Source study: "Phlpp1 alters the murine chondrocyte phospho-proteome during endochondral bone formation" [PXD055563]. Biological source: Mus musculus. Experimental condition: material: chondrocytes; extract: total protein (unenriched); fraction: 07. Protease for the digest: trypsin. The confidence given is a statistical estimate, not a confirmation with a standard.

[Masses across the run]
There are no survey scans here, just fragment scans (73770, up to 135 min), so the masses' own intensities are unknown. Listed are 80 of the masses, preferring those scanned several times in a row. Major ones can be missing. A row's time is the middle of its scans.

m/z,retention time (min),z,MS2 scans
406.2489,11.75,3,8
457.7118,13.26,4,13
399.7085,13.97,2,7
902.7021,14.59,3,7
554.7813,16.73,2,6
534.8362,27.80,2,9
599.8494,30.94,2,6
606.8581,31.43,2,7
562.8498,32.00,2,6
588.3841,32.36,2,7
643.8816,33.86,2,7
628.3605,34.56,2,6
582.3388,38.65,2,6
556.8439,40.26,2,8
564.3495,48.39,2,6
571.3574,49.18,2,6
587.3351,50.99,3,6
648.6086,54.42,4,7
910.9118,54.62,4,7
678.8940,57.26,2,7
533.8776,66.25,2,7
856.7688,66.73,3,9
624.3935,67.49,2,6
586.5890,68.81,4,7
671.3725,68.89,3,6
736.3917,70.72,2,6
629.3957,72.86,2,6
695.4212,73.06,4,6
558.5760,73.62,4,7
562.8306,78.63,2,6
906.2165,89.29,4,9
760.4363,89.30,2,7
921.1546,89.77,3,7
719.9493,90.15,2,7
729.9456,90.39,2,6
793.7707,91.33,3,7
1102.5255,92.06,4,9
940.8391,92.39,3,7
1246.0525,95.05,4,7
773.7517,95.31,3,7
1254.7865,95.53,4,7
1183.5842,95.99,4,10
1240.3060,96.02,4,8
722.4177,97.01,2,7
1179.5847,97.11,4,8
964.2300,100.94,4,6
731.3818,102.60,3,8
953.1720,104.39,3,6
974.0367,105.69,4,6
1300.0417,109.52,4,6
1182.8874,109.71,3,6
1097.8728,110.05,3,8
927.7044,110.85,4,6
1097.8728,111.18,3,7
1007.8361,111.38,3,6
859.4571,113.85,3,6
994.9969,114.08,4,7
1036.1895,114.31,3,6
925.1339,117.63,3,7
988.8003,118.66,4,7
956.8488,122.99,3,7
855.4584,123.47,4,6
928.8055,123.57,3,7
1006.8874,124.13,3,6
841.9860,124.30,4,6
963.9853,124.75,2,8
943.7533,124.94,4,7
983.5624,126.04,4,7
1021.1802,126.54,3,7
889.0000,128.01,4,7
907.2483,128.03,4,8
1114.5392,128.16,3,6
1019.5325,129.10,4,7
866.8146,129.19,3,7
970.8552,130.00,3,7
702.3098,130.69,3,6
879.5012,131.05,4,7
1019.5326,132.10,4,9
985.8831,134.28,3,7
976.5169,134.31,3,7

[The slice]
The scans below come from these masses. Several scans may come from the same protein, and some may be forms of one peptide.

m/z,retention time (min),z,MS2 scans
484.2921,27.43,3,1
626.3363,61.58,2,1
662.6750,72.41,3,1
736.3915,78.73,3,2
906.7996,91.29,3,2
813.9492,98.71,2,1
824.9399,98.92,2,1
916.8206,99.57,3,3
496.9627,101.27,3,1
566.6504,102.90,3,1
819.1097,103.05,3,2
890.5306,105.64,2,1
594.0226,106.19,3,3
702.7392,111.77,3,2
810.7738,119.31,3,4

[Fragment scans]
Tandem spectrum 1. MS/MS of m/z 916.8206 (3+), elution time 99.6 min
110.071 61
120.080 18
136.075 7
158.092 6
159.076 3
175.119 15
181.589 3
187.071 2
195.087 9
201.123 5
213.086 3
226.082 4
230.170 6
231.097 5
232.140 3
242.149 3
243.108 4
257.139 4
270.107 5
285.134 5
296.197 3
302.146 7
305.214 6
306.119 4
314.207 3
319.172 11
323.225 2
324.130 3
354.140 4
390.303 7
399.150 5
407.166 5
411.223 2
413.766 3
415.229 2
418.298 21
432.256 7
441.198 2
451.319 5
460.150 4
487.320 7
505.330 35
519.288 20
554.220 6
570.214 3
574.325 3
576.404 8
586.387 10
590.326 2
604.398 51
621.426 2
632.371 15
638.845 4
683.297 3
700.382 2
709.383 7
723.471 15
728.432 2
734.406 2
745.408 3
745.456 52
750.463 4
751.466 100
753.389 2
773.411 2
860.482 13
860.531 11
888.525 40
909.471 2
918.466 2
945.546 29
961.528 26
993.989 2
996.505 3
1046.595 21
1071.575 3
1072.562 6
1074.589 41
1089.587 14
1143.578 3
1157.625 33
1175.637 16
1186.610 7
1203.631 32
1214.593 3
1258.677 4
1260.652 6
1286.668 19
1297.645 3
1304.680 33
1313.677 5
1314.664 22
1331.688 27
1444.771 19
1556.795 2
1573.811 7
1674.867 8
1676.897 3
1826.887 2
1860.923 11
Proposed sequence: [TMTpro]-LSVFHGETEIQNQTDLLSLSGR
Assignment confidence: 99%
From: Isoleucine--tRNA ligase, cytoplasmic (Iars1, Q8BU30)
Marked peaks:
imm. H 110.071
imm. F 120.080
y1-NH3 158.092
internal GE-CO 159.076
y1 175.119
internal GE 187.071
internal HG 195.087
internal LS 201.123
internal ET-H2O 213.086
internal ET 231.097
y2 232.140
internal IQ 242.149
internal QN 243.108
internal FH-CO 257.139
internal FH 285.134
internal LLS-H2O 296.197
y3-NH3 302.146
intact tag 305.214
internal HGE-H2O 306.119
internal LLS 314.207
y3 319.172
internal HGE 324.130
a1 390.303
y4-NH3 415.229
b1 418.298
y4 432.256
b2-H2O 487.320
b2 505.330
y5 519.288
a3 576.404
b3-H2O 586.387
b3 604.398
y6 632.371
b10-H2O++ 700.382
b10++ 709.383
a4 723.471
y7-NH3 728.432
y7 745.456
b4 751.466
b11++ 773.411
y8 860.482
a5 860.531
b5 888.525
b6 945.546
y9 961.528
b15-NH3++ 993.989
a7 1046.595
y10-H2O 1071.575
y10-NH3 1072.562
b7 1074.589
y10 1089.587
b8-H2O 1157.625
b8 1175.637
y11-NH3 1186.610
y11 1203.631
b9-H2O 1286.668
b9 1304.680
y12-H2O 1313.677
y12-NH3 1314.664
y12 1331.688
y13 1444.771
y14-NH3 1556.795
y14 1573.811
y15 1674.867
y17 1860.923

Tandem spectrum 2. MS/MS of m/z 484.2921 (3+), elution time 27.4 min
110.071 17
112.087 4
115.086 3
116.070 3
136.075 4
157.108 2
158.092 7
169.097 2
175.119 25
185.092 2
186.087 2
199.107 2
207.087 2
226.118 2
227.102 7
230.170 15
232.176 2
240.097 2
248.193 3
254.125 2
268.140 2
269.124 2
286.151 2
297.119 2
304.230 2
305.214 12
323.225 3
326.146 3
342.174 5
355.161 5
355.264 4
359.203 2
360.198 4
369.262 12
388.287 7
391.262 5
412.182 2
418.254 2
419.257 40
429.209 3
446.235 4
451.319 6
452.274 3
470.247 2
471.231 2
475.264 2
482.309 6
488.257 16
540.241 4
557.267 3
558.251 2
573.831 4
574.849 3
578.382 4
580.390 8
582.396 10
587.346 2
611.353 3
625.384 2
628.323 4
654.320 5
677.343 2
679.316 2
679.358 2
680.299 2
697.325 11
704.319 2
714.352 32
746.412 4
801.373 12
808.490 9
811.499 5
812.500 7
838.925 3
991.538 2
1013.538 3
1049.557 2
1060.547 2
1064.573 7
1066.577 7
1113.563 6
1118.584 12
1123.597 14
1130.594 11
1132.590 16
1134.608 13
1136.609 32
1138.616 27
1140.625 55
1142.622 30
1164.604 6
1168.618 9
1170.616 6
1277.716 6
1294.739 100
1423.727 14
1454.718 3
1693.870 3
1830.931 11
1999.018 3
Proposed sequence: [TMTpro]-K[TMTpro]PEQGQR
Assignment confidence: 90%
From: Cleavage and polyadenylation specificity factor subunit 3 (Cpsf3, Q9QXK7)
Marked peaks:
imm. R-NH3 112.087
y1-H2O 157.108
y1-NH3 158.092
y1 175.119
y2-NH3 286.151
intact tag 305.214
y3 360.198
b1++ 369.262
y4-H2O 470.247
y4-NH3 471.231
b3++ 482.309
y4 488.257
b5++ 574.849
y6-NH3 697.325
y6 714.352

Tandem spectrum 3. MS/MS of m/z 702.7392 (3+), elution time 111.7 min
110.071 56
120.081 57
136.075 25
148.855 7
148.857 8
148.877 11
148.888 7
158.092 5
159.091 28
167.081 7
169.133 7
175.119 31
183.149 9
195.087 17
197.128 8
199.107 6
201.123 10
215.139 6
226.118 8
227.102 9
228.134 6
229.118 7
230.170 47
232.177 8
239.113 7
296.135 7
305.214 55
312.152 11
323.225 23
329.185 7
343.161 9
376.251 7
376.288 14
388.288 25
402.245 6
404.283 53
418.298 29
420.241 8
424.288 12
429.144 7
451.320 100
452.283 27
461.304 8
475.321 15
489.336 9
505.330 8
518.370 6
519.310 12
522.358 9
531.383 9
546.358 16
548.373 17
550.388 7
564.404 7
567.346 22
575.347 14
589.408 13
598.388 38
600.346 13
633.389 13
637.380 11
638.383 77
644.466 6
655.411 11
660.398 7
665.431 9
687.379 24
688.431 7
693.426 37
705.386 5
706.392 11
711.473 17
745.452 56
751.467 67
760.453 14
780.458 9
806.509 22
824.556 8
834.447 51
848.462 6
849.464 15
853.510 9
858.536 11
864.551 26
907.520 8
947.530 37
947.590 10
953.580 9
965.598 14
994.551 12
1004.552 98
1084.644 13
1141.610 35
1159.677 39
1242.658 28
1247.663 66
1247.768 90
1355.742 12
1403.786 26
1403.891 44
Proposed sequence: [TMTpro]-VYAILTHGIFSGPAISR
Assignment confidence: 99%
From: Ribose-phosphate pyrophosphokinase 2 (Prps2, Q9CS42) (or a close relative)
Marked peaks:
imm. H 110.071
imm. F 120.081
imm. Y 136.075
y1-NH3 158.092
y1 175.119
internal GPA 226.118
internal THG 296.135
intact tag 305.214
a1 376.288
b1 404.283
b2 567.346
y6 600.346
b3 638.383
y7 687.379
b4 751.467
y8 834.447
b5 864.551
y9 947.530
b6-H2O 947.590
b6 965.598
y10 1004.552
b7-H2O 1084.644
y11 1141.610
b8 1159.677
y12 1242.658
y13 1355.742

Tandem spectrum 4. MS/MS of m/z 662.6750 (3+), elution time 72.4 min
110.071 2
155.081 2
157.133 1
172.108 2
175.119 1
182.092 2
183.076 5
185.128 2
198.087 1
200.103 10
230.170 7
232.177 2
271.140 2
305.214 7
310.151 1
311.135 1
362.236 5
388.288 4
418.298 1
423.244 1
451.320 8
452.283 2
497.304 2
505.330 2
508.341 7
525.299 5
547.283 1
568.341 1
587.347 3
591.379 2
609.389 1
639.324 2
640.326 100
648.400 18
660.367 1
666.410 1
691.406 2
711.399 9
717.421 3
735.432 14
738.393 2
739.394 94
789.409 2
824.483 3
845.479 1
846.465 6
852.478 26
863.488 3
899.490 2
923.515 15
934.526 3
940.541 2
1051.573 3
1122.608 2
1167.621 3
Proposed sequence: [TMTpro]-FSNQETSVEIGESVR
Assignment confidence: 90%
From: Ribose-phosphate pyrophosphokinase 2 (Prps2, Q9CS42)
Marked peaks:
y3-H2O++ 172.108
y1 175.119
intact tag 305.214
b1 452.283
y5 547.283
y6 660.367
y7 789.409

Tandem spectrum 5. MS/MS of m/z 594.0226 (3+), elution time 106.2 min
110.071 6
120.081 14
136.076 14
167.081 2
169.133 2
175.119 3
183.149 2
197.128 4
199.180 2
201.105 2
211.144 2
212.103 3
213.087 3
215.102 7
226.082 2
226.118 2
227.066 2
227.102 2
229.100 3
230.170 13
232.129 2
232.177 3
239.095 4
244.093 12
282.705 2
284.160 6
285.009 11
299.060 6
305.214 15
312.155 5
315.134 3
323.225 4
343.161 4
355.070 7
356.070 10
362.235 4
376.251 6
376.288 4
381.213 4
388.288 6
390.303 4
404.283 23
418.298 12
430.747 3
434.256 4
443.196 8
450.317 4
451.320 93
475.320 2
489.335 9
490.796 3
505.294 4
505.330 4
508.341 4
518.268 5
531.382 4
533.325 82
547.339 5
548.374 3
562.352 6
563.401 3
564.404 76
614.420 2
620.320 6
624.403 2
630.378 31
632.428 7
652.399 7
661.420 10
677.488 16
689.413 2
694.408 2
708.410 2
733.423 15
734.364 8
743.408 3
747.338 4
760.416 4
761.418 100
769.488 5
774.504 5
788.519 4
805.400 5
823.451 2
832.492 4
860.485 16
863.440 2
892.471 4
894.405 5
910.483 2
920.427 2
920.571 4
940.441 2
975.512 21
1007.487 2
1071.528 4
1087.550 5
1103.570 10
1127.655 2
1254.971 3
Proposed sequence: [TMTpro]-VEPMVDQLLK[TMTpro]
Assignment confidence: 99%
From: Isoleucine--tRNA ligase, cytoplasmic (Iars1, Q8BU30)
Marked peaks:
internal PM-CO 201.105
internal VD 215.102
internal EP 227.102
internal PM 229.100
internal DQ 244.093
y2++ 282.705
intact tag 305.214
internal VDQ 343.161
a1 376.288
b1 404.283
internal PMVD 443.196
y1 451.320
a2 505.330
b2 533.325
y2 564.404
b3 630.378
y3 677.488
a4 733.423
b4-H2O 743.408
b4 761.418
y4-NH3 788.519
a5 832.492
b5 860.485
y5 920.571
b6 975.512
b7 1103.570

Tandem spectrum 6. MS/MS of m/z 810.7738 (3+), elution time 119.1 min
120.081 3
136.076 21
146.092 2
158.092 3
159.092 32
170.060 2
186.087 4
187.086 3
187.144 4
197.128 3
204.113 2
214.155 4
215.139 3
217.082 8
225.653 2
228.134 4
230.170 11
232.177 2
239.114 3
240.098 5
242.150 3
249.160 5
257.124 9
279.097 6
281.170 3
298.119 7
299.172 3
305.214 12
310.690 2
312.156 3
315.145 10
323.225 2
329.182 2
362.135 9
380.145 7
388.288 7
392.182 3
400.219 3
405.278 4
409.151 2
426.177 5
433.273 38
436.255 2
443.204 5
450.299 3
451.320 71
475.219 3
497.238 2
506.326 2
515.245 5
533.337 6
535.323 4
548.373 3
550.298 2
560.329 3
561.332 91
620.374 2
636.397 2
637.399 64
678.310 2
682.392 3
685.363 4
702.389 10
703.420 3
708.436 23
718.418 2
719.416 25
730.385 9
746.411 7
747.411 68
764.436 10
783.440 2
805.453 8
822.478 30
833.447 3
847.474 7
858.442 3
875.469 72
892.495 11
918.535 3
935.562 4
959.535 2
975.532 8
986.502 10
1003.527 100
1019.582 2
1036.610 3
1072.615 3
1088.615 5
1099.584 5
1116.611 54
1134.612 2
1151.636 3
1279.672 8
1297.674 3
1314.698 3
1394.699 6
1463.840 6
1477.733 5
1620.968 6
Proposed sequence: [TMTpro]-QQWQQLYDTLNAWK[TMTpro]
Assignment confidence: 99%
From: Eukaryotic translation initiation factor 3 subunit M (Eif3m, Q99JX4)
Marked peaks:
imm. Y 136.076
internal NA-CO 158.092
imm. W 159.092
internal NA 186.087
internal TL-CO 187.144
internal TL-H2O 197.128
internal QL-CO 214.155
internal TL 215.139
internal DT 217.082
internal LN 228.134
internal QL 242.150
internal QQ 257.124
internal YD 279.097
internal LNA 299.172
intact tag 305.214
y2-NH3++ 310.690
internal QW 315.145
internal TLN 329.182
internal YDT-H2O 362.135
internal YDT 380.145
internal LYD 392.182
internal TLNA 400.219
a1 405.278
b1 433.273
internal QWQ 443.204
y1 451.320
a2 533.337
b2 561.332
y2-NH3 620.374
y2 637.399
y3 708.436
a3 719.416
b3-NH3 730.385
b3 747.411
y4-NH3 805.453
y4 822.478
y11-H2O++ 833.447
a4 847.474
b4-NH3 858.442
b4 875.469
y5-NH3 918.535
y5 935.562
a5 975.532
b5-NH3 986.502
b5 1003.527
y6-NH3 1019.582
y6 1036.610
a6 1088.615
b6-NH3 1099.584
b6 1116.611
y7-NH3 1134.612
y7 1151.636
b7 1279.672
y8-NH3 1297.674
y8 1314.698
b8 1394.699
b9-H2O 1477.733

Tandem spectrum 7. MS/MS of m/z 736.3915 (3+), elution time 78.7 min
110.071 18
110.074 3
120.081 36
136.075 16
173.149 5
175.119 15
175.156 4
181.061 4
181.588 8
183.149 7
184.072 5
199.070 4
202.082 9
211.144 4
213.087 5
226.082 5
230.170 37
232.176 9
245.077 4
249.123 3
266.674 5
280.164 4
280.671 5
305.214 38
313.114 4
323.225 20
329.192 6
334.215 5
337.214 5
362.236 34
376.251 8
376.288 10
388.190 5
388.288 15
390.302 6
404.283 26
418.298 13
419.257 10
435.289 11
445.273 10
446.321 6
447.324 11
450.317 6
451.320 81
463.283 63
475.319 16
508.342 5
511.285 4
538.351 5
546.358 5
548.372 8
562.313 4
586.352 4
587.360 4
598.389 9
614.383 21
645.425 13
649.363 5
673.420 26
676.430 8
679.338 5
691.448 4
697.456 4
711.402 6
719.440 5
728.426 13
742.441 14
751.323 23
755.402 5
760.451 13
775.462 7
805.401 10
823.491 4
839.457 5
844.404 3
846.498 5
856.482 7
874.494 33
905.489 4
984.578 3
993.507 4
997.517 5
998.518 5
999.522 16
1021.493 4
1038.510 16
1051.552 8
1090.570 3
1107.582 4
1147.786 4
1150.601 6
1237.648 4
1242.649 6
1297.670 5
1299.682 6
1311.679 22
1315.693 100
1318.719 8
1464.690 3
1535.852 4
Proposed sequence: [TMTpro]-GTPLSNFESNQNYK[TMTpro]
Assignment confidence: 99%
From: Isoleucine--tRNA ligase, cytoplasmic (Iars1, Q8BU30)
Marked peaks:
imm. F 120.081
imm. Y 136.075
intact tag 305.214
b1 362.236
a2 435.289
b2-H2O 445.273
y1 451.320
b2 463.283
y2 614.383
a4 645.425
b4 673.420
y3-NH3 711.402
y3 728.426
b5-H2O 742.441
b5 760.451
y4-NH3 839.457
a6 846.498
y4 856.482
b6 874.494
b8 1150.601
b9 1237.648

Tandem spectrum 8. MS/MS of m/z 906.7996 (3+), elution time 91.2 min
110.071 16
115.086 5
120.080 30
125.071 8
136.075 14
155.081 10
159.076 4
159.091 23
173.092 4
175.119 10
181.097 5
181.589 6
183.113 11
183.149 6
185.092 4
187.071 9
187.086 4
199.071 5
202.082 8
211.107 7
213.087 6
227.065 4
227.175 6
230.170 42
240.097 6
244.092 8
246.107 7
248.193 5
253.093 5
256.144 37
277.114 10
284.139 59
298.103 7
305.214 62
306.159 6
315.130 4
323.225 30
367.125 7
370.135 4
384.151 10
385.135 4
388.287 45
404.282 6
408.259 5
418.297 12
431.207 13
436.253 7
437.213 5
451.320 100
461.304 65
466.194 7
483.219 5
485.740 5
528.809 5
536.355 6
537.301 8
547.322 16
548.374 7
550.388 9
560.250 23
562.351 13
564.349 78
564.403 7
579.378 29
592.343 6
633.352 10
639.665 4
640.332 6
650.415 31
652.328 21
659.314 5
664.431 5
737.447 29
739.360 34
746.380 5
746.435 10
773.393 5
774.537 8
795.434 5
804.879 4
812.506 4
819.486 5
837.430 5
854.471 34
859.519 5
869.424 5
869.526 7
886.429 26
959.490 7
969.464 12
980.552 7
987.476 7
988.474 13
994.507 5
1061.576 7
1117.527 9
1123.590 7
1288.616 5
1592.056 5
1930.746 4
Proposed sequence: unidentified
Part of the spectrum fits: [TMTpro]-NVDLLSDM[Oxidation]VQEHDEPILK[TMTpro] (3+), giving y1 451.320, y2 564.403, b3 633.352, b4 746.435, y4 774.537, b5 859.519, b7 1061.576

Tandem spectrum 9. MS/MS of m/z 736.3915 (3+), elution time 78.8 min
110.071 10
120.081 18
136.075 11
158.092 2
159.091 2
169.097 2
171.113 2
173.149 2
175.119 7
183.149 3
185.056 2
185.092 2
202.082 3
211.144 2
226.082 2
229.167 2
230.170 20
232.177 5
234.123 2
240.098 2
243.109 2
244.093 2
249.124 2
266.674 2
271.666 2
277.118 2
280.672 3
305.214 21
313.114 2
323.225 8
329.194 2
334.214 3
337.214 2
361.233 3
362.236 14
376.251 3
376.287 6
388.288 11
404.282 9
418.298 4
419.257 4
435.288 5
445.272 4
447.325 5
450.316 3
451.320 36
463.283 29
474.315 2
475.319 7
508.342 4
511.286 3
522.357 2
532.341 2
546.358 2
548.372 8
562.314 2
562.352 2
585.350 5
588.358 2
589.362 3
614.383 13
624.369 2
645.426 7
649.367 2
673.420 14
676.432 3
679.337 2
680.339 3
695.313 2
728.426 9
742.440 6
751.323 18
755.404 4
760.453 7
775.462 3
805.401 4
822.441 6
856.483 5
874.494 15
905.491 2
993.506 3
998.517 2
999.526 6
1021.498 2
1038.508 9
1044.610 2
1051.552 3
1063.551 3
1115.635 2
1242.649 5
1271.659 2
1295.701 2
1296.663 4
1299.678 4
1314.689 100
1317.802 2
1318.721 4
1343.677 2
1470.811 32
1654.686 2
The same precursor as scan 7 and at about the same time. Shared peaks include that scan's b2, b4, b5, b6, y1, y2, y3 and y4.
Proposed sequence: [TMTpro]-GTPLSNFESNQNYK[TMTpro]
Assignment confidence: 99%
From: Isoleucine--tRNA ligase, cytoplasmic (Iars1, Q8BU30)
Marked peaks:
imm. F 120.081
imm. Y 136.075
intact tag 305.214
b1 362.236
a2 435.288
b2-H2O 445.272
y1 451.320
b2 463.283
a3 532.341
y2 614.383
a4 645.426
b4 673.420
y3 728.426
b5-H2O 742.440
b5 760.453
y4 856.483
b6 874.494

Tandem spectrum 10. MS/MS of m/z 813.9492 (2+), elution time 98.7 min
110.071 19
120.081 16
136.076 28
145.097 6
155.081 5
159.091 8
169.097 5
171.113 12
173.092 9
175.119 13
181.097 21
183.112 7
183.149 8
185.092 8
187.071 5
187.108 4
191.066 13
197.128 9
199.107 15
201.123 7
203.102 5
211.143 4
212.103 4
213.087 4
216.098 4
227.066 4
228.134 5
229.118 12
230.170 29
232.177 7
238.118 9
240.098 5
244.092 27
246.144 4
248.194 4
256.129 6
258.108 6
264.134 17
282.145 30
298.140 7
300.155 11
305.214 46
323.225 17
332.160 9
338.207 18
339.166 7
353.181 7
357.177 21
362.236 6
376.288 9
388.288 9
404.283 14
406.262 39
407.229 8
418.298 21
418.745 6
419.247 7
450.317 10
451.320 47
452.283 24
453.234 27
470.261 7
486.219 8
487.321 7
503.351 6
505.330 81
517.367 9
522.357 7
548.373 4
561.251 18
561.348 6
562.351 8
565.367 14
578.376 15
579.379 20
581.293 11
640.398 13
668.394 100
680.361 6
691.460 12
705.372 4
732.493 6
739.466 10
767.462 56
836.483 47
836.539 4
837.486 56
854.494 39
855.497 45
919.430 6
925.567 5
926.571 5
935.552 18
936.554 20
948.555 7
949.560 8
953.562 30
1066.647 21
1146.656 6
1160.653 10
Proposed sequence: [TMTpro]-TVYVSVLPTTADG
Assignment confidence: 99%
From: Isoleucine--tRNA ligase, cytoplasmic (Iars1, Q8BU30)
Marked peaks:
imm. Y 136.076
y2 191.066
y3-H2O 244.092
internal PTT-H2O 282.145
internal PTT 300.155
intact tag 305.214
b1 406.262
internal PTTAD 486.219
b2-H2O 487.321
b2 505.330
y6 561.251
a3 640.398
b3 668.394
a4 739.466
b4 767.462
b5-H2O 836.483
b5 854.494
a6 925.567
a6 M+1 926.571
b6-H2O 935.552
b6-H2O M+1 936.554
b6 953.562
b7 1066.647

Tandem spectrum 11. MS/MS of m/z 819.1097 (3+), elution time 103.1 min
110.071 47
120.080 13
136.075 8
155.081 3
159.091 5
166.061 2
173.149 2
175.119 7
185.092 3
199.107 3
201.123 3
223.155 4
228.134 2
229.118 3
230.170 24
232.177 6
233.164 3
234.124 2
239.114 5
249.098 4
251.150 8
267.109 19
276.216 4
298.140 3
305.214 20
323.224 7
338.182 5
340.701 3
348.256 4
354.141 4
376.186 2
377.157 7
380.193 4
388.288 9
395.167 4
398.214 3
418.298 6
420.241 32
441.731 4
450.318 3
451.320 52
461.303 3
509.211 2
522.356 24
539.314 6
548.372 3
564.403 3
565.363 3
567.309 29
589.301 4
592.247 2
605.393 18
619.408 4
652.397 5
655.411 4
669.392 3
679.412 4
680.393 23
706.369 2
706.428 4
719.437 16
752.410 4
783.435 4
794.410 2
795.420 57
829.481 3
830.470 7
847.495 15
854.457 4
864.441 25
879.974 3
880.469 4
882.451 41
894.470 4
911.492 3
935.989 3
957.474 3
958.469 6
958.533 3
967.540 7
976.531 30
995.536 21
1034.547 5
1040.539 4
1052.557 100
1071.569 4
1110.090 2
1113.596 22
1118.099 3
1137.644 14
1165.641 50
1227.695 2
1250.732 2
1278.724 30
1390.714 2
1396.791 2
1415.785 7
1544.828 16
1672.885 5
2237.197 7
Proposed sequence: [TMTpro]-DFIDSLGLLHEQNM[Oxidation]AK[TMTpro]
Assignment confidence: 99%
From: Eukaryotic translation initiation factor 3 subunit M (Eif3m, Q99JX4)
Marked peaks:
imm. H 110.071
imm. F 120.080
internal SL 201.123
internal LH-CO 223.155
internal ID 229.118
internal HE-CO 239.114
internal HE-H2O 249.098
internal LH 251.150
internal HE 267.109
intact tag 305.214
internal FID 376.186
internal HEQ-H2O 377.157
internal LHE 380.193
internal HEQ 395.167
b1 420.241
y1 451.320
internal HEQN 509.211
y2 522.356
a2 539.314
b2 567.309
y7++ 589.301
y3-CH4SO 605.393
a3 652.397
y3 669.392
b3 680.393
y4-CH4SO 719.437
y4 783.435
b4 795.420
y5-CH4SO 847.495
a5 854.457
b5-H2O 864.441
b5 882.451
y5-NH3 894.470
y5 911.492
a6 967.540
y6-CH4SO 976.531
b6 995.536
b7-H2O 1034.547
y6 1040.539
b7 1052.557
y7-CH4SO 1113.596
a8 1137.644
b8 1165.641
a9 1250.732
b9 1278.724
y10-CH4SO 1396.791
b10 1415.785
b11 1544.828
b12 1672.885

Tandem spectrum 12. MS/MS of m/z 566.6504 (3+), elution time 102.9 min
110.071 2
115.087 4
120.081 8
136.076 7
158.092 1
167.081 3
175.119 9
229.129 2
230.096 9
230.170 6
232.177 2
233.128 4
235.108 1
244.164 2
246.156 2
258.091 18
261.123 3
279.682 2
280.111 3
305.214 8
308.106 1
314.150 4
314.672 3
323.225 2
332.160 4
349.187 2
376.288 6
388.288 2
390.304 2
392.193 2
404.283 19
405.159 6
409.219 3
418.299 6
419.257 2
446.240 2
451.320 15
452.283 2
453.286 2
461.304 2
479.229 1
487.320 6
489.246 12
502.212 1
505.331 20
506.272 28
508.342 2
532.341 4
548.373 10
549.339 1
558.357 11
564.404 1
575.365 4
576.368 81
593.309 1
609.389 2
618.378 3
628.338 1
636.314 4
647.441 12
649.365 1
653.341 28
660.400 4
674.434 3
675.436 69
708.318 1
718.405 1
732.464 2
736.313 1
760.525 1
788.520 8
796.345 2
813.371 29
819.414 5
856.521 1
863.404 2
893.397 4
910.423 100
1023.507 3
Proposed sequence: [TMTpro]-VTAVIPC[Carbamidomethyl]FPYAR
Assignment confidence: 99%
From: Ribose-phosphate pyrophosphokinase 2 (Prps2, Q9CS42) (or a close relative)
Marked peaks:
imm. F 120.081
imm. Y 136.076
y1-NH3 158.092
y1 175.119
y2-NH3 229.129
internal PC[Carbamidomethyl]-CO 230.096
internal PY-CO 233.128
internal YA 235.108
y2 246.156
internal PC[Carbamidomethyl] 258.091
internal PY 261.123
internal C[Carbamidomethyl]F-CO 280.111
intact tag 305.214
internal C[Carbamidomethyl]F 308.106
internal PYA 332.160
a1 376.288
y3-NH3 392.193
b1 404.283
internal PC[Carbamidomethyl]F 405.159
y3 409.219
internal FPYA 479.229
b2-H2O 487.320
y4-NH3 489.246
internal PC[Carbamidomethyl]FP 502.212
b2 505.331
y4 506.272
a3 548.373
b3-H2O 558.357
b3 576.368
y5-NH3 636.314
a4 647.441
y5 653.341
b4 675.436
internal PC[Carbamidomethyl]FPYA 736.313
a5 760.525
b5 788.520
y6-NH3 796.345
y6 813.371
y7-NH3 893.397
y7 910.423
y8 1023.507

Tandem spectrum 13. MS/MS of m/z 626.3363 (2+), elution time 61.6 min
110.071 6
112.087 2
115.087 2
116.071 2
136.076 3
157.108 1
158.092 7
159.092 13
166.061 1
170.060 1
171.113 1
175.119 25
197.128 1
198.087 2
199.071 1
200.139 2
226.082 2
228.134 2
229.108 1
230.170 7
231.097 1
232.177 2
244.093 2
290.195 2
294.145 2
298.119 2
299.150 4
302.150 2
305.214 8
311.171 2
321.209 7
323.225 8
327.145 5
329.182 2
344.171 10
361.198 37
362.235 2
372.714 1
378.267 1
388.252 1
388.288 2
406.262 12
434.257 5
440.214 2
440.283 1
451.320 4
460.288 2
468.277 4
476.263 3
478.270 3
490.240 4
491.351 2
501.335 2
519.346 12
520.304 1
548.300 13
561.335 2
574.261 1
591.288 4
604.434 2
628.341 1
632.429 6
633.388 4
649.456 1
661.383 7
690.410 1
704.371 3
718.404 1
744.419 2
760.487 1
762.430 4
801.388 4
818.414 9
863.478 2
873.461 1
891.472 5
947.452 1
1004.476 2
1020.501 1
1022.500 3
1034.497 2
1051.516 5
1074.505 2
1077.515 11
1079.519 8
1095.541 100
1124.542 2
Proposed sequence: [TMTpro]-ENITEWR
Assignment confidence: 99%
From: Ribose-phosphate pyrophosphokinase 2 (Prps2, Q9CS42)
Marked peaks:
imm. R-NH3 112.087
y1-H2O 157.108
y1-NH3 158.092
imm. W 159.092
y1 175.119
intact tag 305.214
internal NIT-H2O 311.171
internal NIT 329.182
y2-NH3 344.171
y2 361.198
a1 406.262
b1 434.257
y3 490.240
a2 520.304
b2 548.300
y4-NH3 574.261
y4 591.288
a3 633.388
b3 661.383
y5 704.371
b4-H2O 744.419
b4 762.430
y6-NH3 801.388
y6 818.414
a5 863.478
b5-H2O 873.461
b5 891.472

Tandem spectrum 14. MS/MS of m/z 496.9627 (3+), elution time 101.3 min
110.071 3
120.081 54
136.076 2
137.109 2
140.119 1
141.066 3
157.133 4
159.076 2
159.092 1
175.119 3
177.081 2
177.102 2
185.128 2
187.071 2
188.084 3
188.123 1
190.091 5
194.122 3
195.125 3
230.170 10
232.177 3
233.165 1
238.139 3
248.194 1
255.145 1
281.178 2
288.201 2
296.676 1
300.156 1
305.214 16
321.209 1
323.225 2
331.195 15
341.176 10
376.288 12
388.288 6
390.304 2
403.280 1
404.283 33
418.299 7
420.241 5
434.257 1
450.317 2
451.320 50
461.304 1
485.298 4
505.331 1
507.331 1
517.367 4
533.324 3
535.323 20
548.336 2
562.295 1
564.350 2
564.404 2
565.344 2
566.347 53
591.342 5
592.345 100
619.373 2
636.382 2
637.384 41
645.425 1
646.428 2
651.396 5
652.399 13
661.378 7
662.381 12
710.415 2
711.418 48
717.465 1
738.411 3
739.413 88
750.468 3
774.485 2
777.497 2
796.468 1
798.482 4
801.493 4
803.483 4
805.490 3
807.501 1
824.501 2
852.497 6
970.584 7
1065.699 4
Proposed sequence: [TMTpro]-VMGFLADK[TMTpro]
Assignment confidence: 99%
From: Cleavage and polyadenylation specificity factor subunit 3 (Cpsf3, Q9QXK7)
Marked peaks:
imm. F 120.081
internal LA-CO 157.133
internal AD-CO 159.076
internal LA 185.128
internal AD 187.071
internal LAD 300.156
intact tag 305.214
a1 376.288
b1 404.283
y1 451.320
a2 507.331
b2 535.323
y2-H2O 548.336
a3 564.350
y2 566.347
b3 592.345
y3-H2O 619.373
y3 637.384
a4 711.418
b4 739.413
y4 750.468
a5 824.501
b5 852.497

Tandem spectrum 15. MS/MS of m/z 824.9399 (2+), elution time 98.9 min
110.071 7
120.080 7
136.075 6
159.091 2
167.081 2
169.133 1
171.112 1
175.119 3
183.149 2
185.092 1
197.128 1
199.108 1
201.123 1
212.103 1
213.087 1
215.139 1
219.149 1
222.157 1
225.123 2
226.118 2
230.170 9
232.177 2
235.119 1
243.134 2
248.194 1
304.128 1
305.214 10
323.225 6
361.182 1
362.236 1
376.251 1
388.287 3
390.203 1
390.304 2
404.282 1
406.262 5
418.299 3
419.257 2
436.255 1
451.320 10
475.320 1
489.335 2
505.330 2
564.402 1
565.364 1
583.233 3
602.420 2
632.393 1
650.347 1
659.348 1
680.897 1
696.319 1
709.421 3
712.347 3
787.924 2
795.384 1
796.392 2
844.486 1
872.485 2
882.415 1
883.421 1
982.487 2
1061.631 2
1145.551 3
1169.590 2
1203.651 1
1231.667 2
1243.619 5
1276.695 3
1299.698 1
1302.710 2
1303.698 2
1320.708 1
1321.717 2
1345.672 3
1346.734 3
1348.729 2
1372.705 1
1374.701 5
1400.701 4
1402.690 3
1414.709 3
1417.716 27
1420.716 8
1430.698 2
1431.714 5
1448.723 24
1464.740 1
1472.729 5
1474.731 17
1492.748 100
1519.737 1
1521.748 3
Proposed sequence: [TMTpro]-TVYVSVLPTTADG and a sodium ion in place of a proton (+21.982 Da), position not fixed by the fragments
Assignment confidence: 40%
From: Isoleucine--tRNA ligase, cytoplasmic (Iars1, Q8BU30), if the peptide is right
Marked peaks:
imm. Y 136.075
intact tag 305.214
b1 406.262
b2 505.330
y6 583.233
y7 696.319
y8 795.384
y9 882.415
y9 M+1 883.421
y12 1243.619

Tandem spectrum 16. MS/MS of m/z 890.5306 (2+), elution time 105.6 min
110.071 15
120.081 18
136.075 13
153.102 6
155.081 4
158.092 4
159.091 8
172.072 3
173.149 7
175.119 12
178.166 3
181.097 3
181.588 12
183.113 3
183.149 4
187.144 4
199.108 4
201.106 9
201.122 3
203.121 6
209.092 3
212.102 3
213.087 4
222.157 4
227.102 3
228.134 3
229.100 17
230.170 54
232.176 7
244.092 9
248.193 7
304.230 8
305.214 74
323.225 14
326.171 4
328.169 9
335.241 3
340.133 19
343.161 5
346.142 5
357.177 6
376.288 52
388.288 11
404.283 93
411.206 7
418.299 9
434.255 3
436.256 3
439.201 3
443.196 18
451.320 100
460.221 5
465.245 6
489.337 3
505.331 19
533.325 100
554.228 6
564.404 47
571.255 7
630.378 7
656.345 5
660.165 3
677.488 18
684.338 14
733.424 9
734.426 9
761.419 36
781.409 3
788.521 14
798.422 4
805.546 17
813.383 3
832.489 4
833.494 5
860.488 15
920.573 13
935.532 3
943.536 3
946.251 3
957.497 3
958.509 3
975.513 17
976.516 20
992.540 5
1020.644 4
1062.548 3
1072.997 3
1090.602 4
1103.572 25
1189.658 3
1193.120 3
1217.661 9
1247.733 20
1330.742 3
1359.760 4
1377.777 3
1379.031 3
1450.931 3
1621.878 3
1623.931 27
Same neutral mass as scan 5, at another charge. Recurring here: that scan's b4, b5, b6, b7, y1, y2, y3 and y5.
Proposed sequence: [TMTpro]-VEPMVDQLLK[TMTpro]
Assignment confidence: 99%
From: Isoleucine--tRNA ligase, cytoplasmic (Iars1, Q8BU30)
Marked peaks:
internal EP-CO 199.108
internal PM-CO 201.106
internal EP-H2O 209.092
internal EP 227.102
internal PM 229.100
internal DQ 244.092
intact tag 305.214
internal PMV 328.169
internal VDQ 343.161
internal MVD 346.142
internal DQL 357.177
a1 376.288
b1 404.283
internal PMVD 443.196
y1 451.320
a2 505.331
b2 533.325
y2 564.404
internal PMVDQ 571.255
b3 630.378
y3 677.488
internal PMVDQL 684.338
a4 733.424
b4 761.419
y4-NH3 788.521
y4 805.546
a5 832.489
b5 860.488
y5 920.573
b6-H2O 957.497
b6 975.513
b6 M+1 976.516
b7 1103.572
y8 1247.733
y9-NH3 1359.760

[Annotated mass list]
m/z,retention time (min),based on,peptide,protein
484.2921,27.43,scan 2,[TMTpro]-K[TMTpro]PEQGQR,Cpsf3
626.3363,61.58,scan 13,[TMTpro]-ENITEWR,Prps2
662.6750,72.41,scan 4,[TMTpro]-FSNQETSVEIGESVR,Prps2
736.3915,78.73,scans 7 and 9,[TMTpro]-GTPLSNFESNQNYK[TMTpro],Iars1
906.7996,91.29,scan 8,not assigned,-
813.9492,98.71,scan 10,[TMTpro]-TVYVSVLPTTADG,Iars1
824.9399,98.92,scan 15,[TMTpro]-TVYVSVLPTTADG with a sodium ion in place of a proton (+21.982 Da); the site is not settled (only a guess),"Iars1, if the peptide is right"
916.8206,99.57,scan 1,[TMTpro]-LSVFHGETEIQNQTDLLSLSGR,Iars1
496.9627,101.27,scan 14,[TMTpro]-VMGFLADK[TMTpro],Cpsf3
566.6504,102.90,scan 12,[TMTpro]-VTAVIPC[Carbamidomethyl]FPYAR,Prps2 (or a close relative)
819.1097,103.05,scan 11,[TMTpro]-DFIDSLGLLHEQNM[Oxidation]AK[TMTpro],Eif3m
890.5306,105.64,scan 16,[TMTpro]-VEPMVDQLLK[TMTpro],Iars1
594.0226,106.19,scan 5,[TMTpro]-VEPMVDQLLK[TMTpro],Iars1
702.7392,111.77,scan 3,[TMTpro]-VYAILTHGIFSGPAISR,Prps2 (or a close relative)
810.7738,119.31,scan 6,[TMTpro]-QQWQQLYDTLNAWK[TMTpro],Eif3m

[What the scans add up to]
- Scans 1, 5, 7, 9, 10 and 16: 4 peptides of Isoleucine--tRNA ligase, cytoplasmic (Iars1, Q8BU30). These scans cover residues 186-199, 419-428, 1129-1150 and 1250-1262 of its 1262 residues. Scan 15 may belong here too.
- Scans 2 and 14: 2 peptides of Cleavage and polyadenylation specificity factor subunit 3 (Cpsf3, Q9QXK7). These scans cover residues 466-480 of its 684 residues.
- Scans 3, 4, 12 and 13: 4 peptides of Ribose-phosphate pyrophosphokinase 2 (Prps2, Q9CS42). These scans cover residues 35-49, 85-96, 157-163 and 244-260 of its 318 residues. 2 of the peptides could also come from a close relative.
- Scans 6 and 11: 2 peptides of Eukaryotic translation initiation factor 3 subunit M (Eif3m, Q99JX4). These scans cover residues 261-276 and 345-358 of its 374 residues.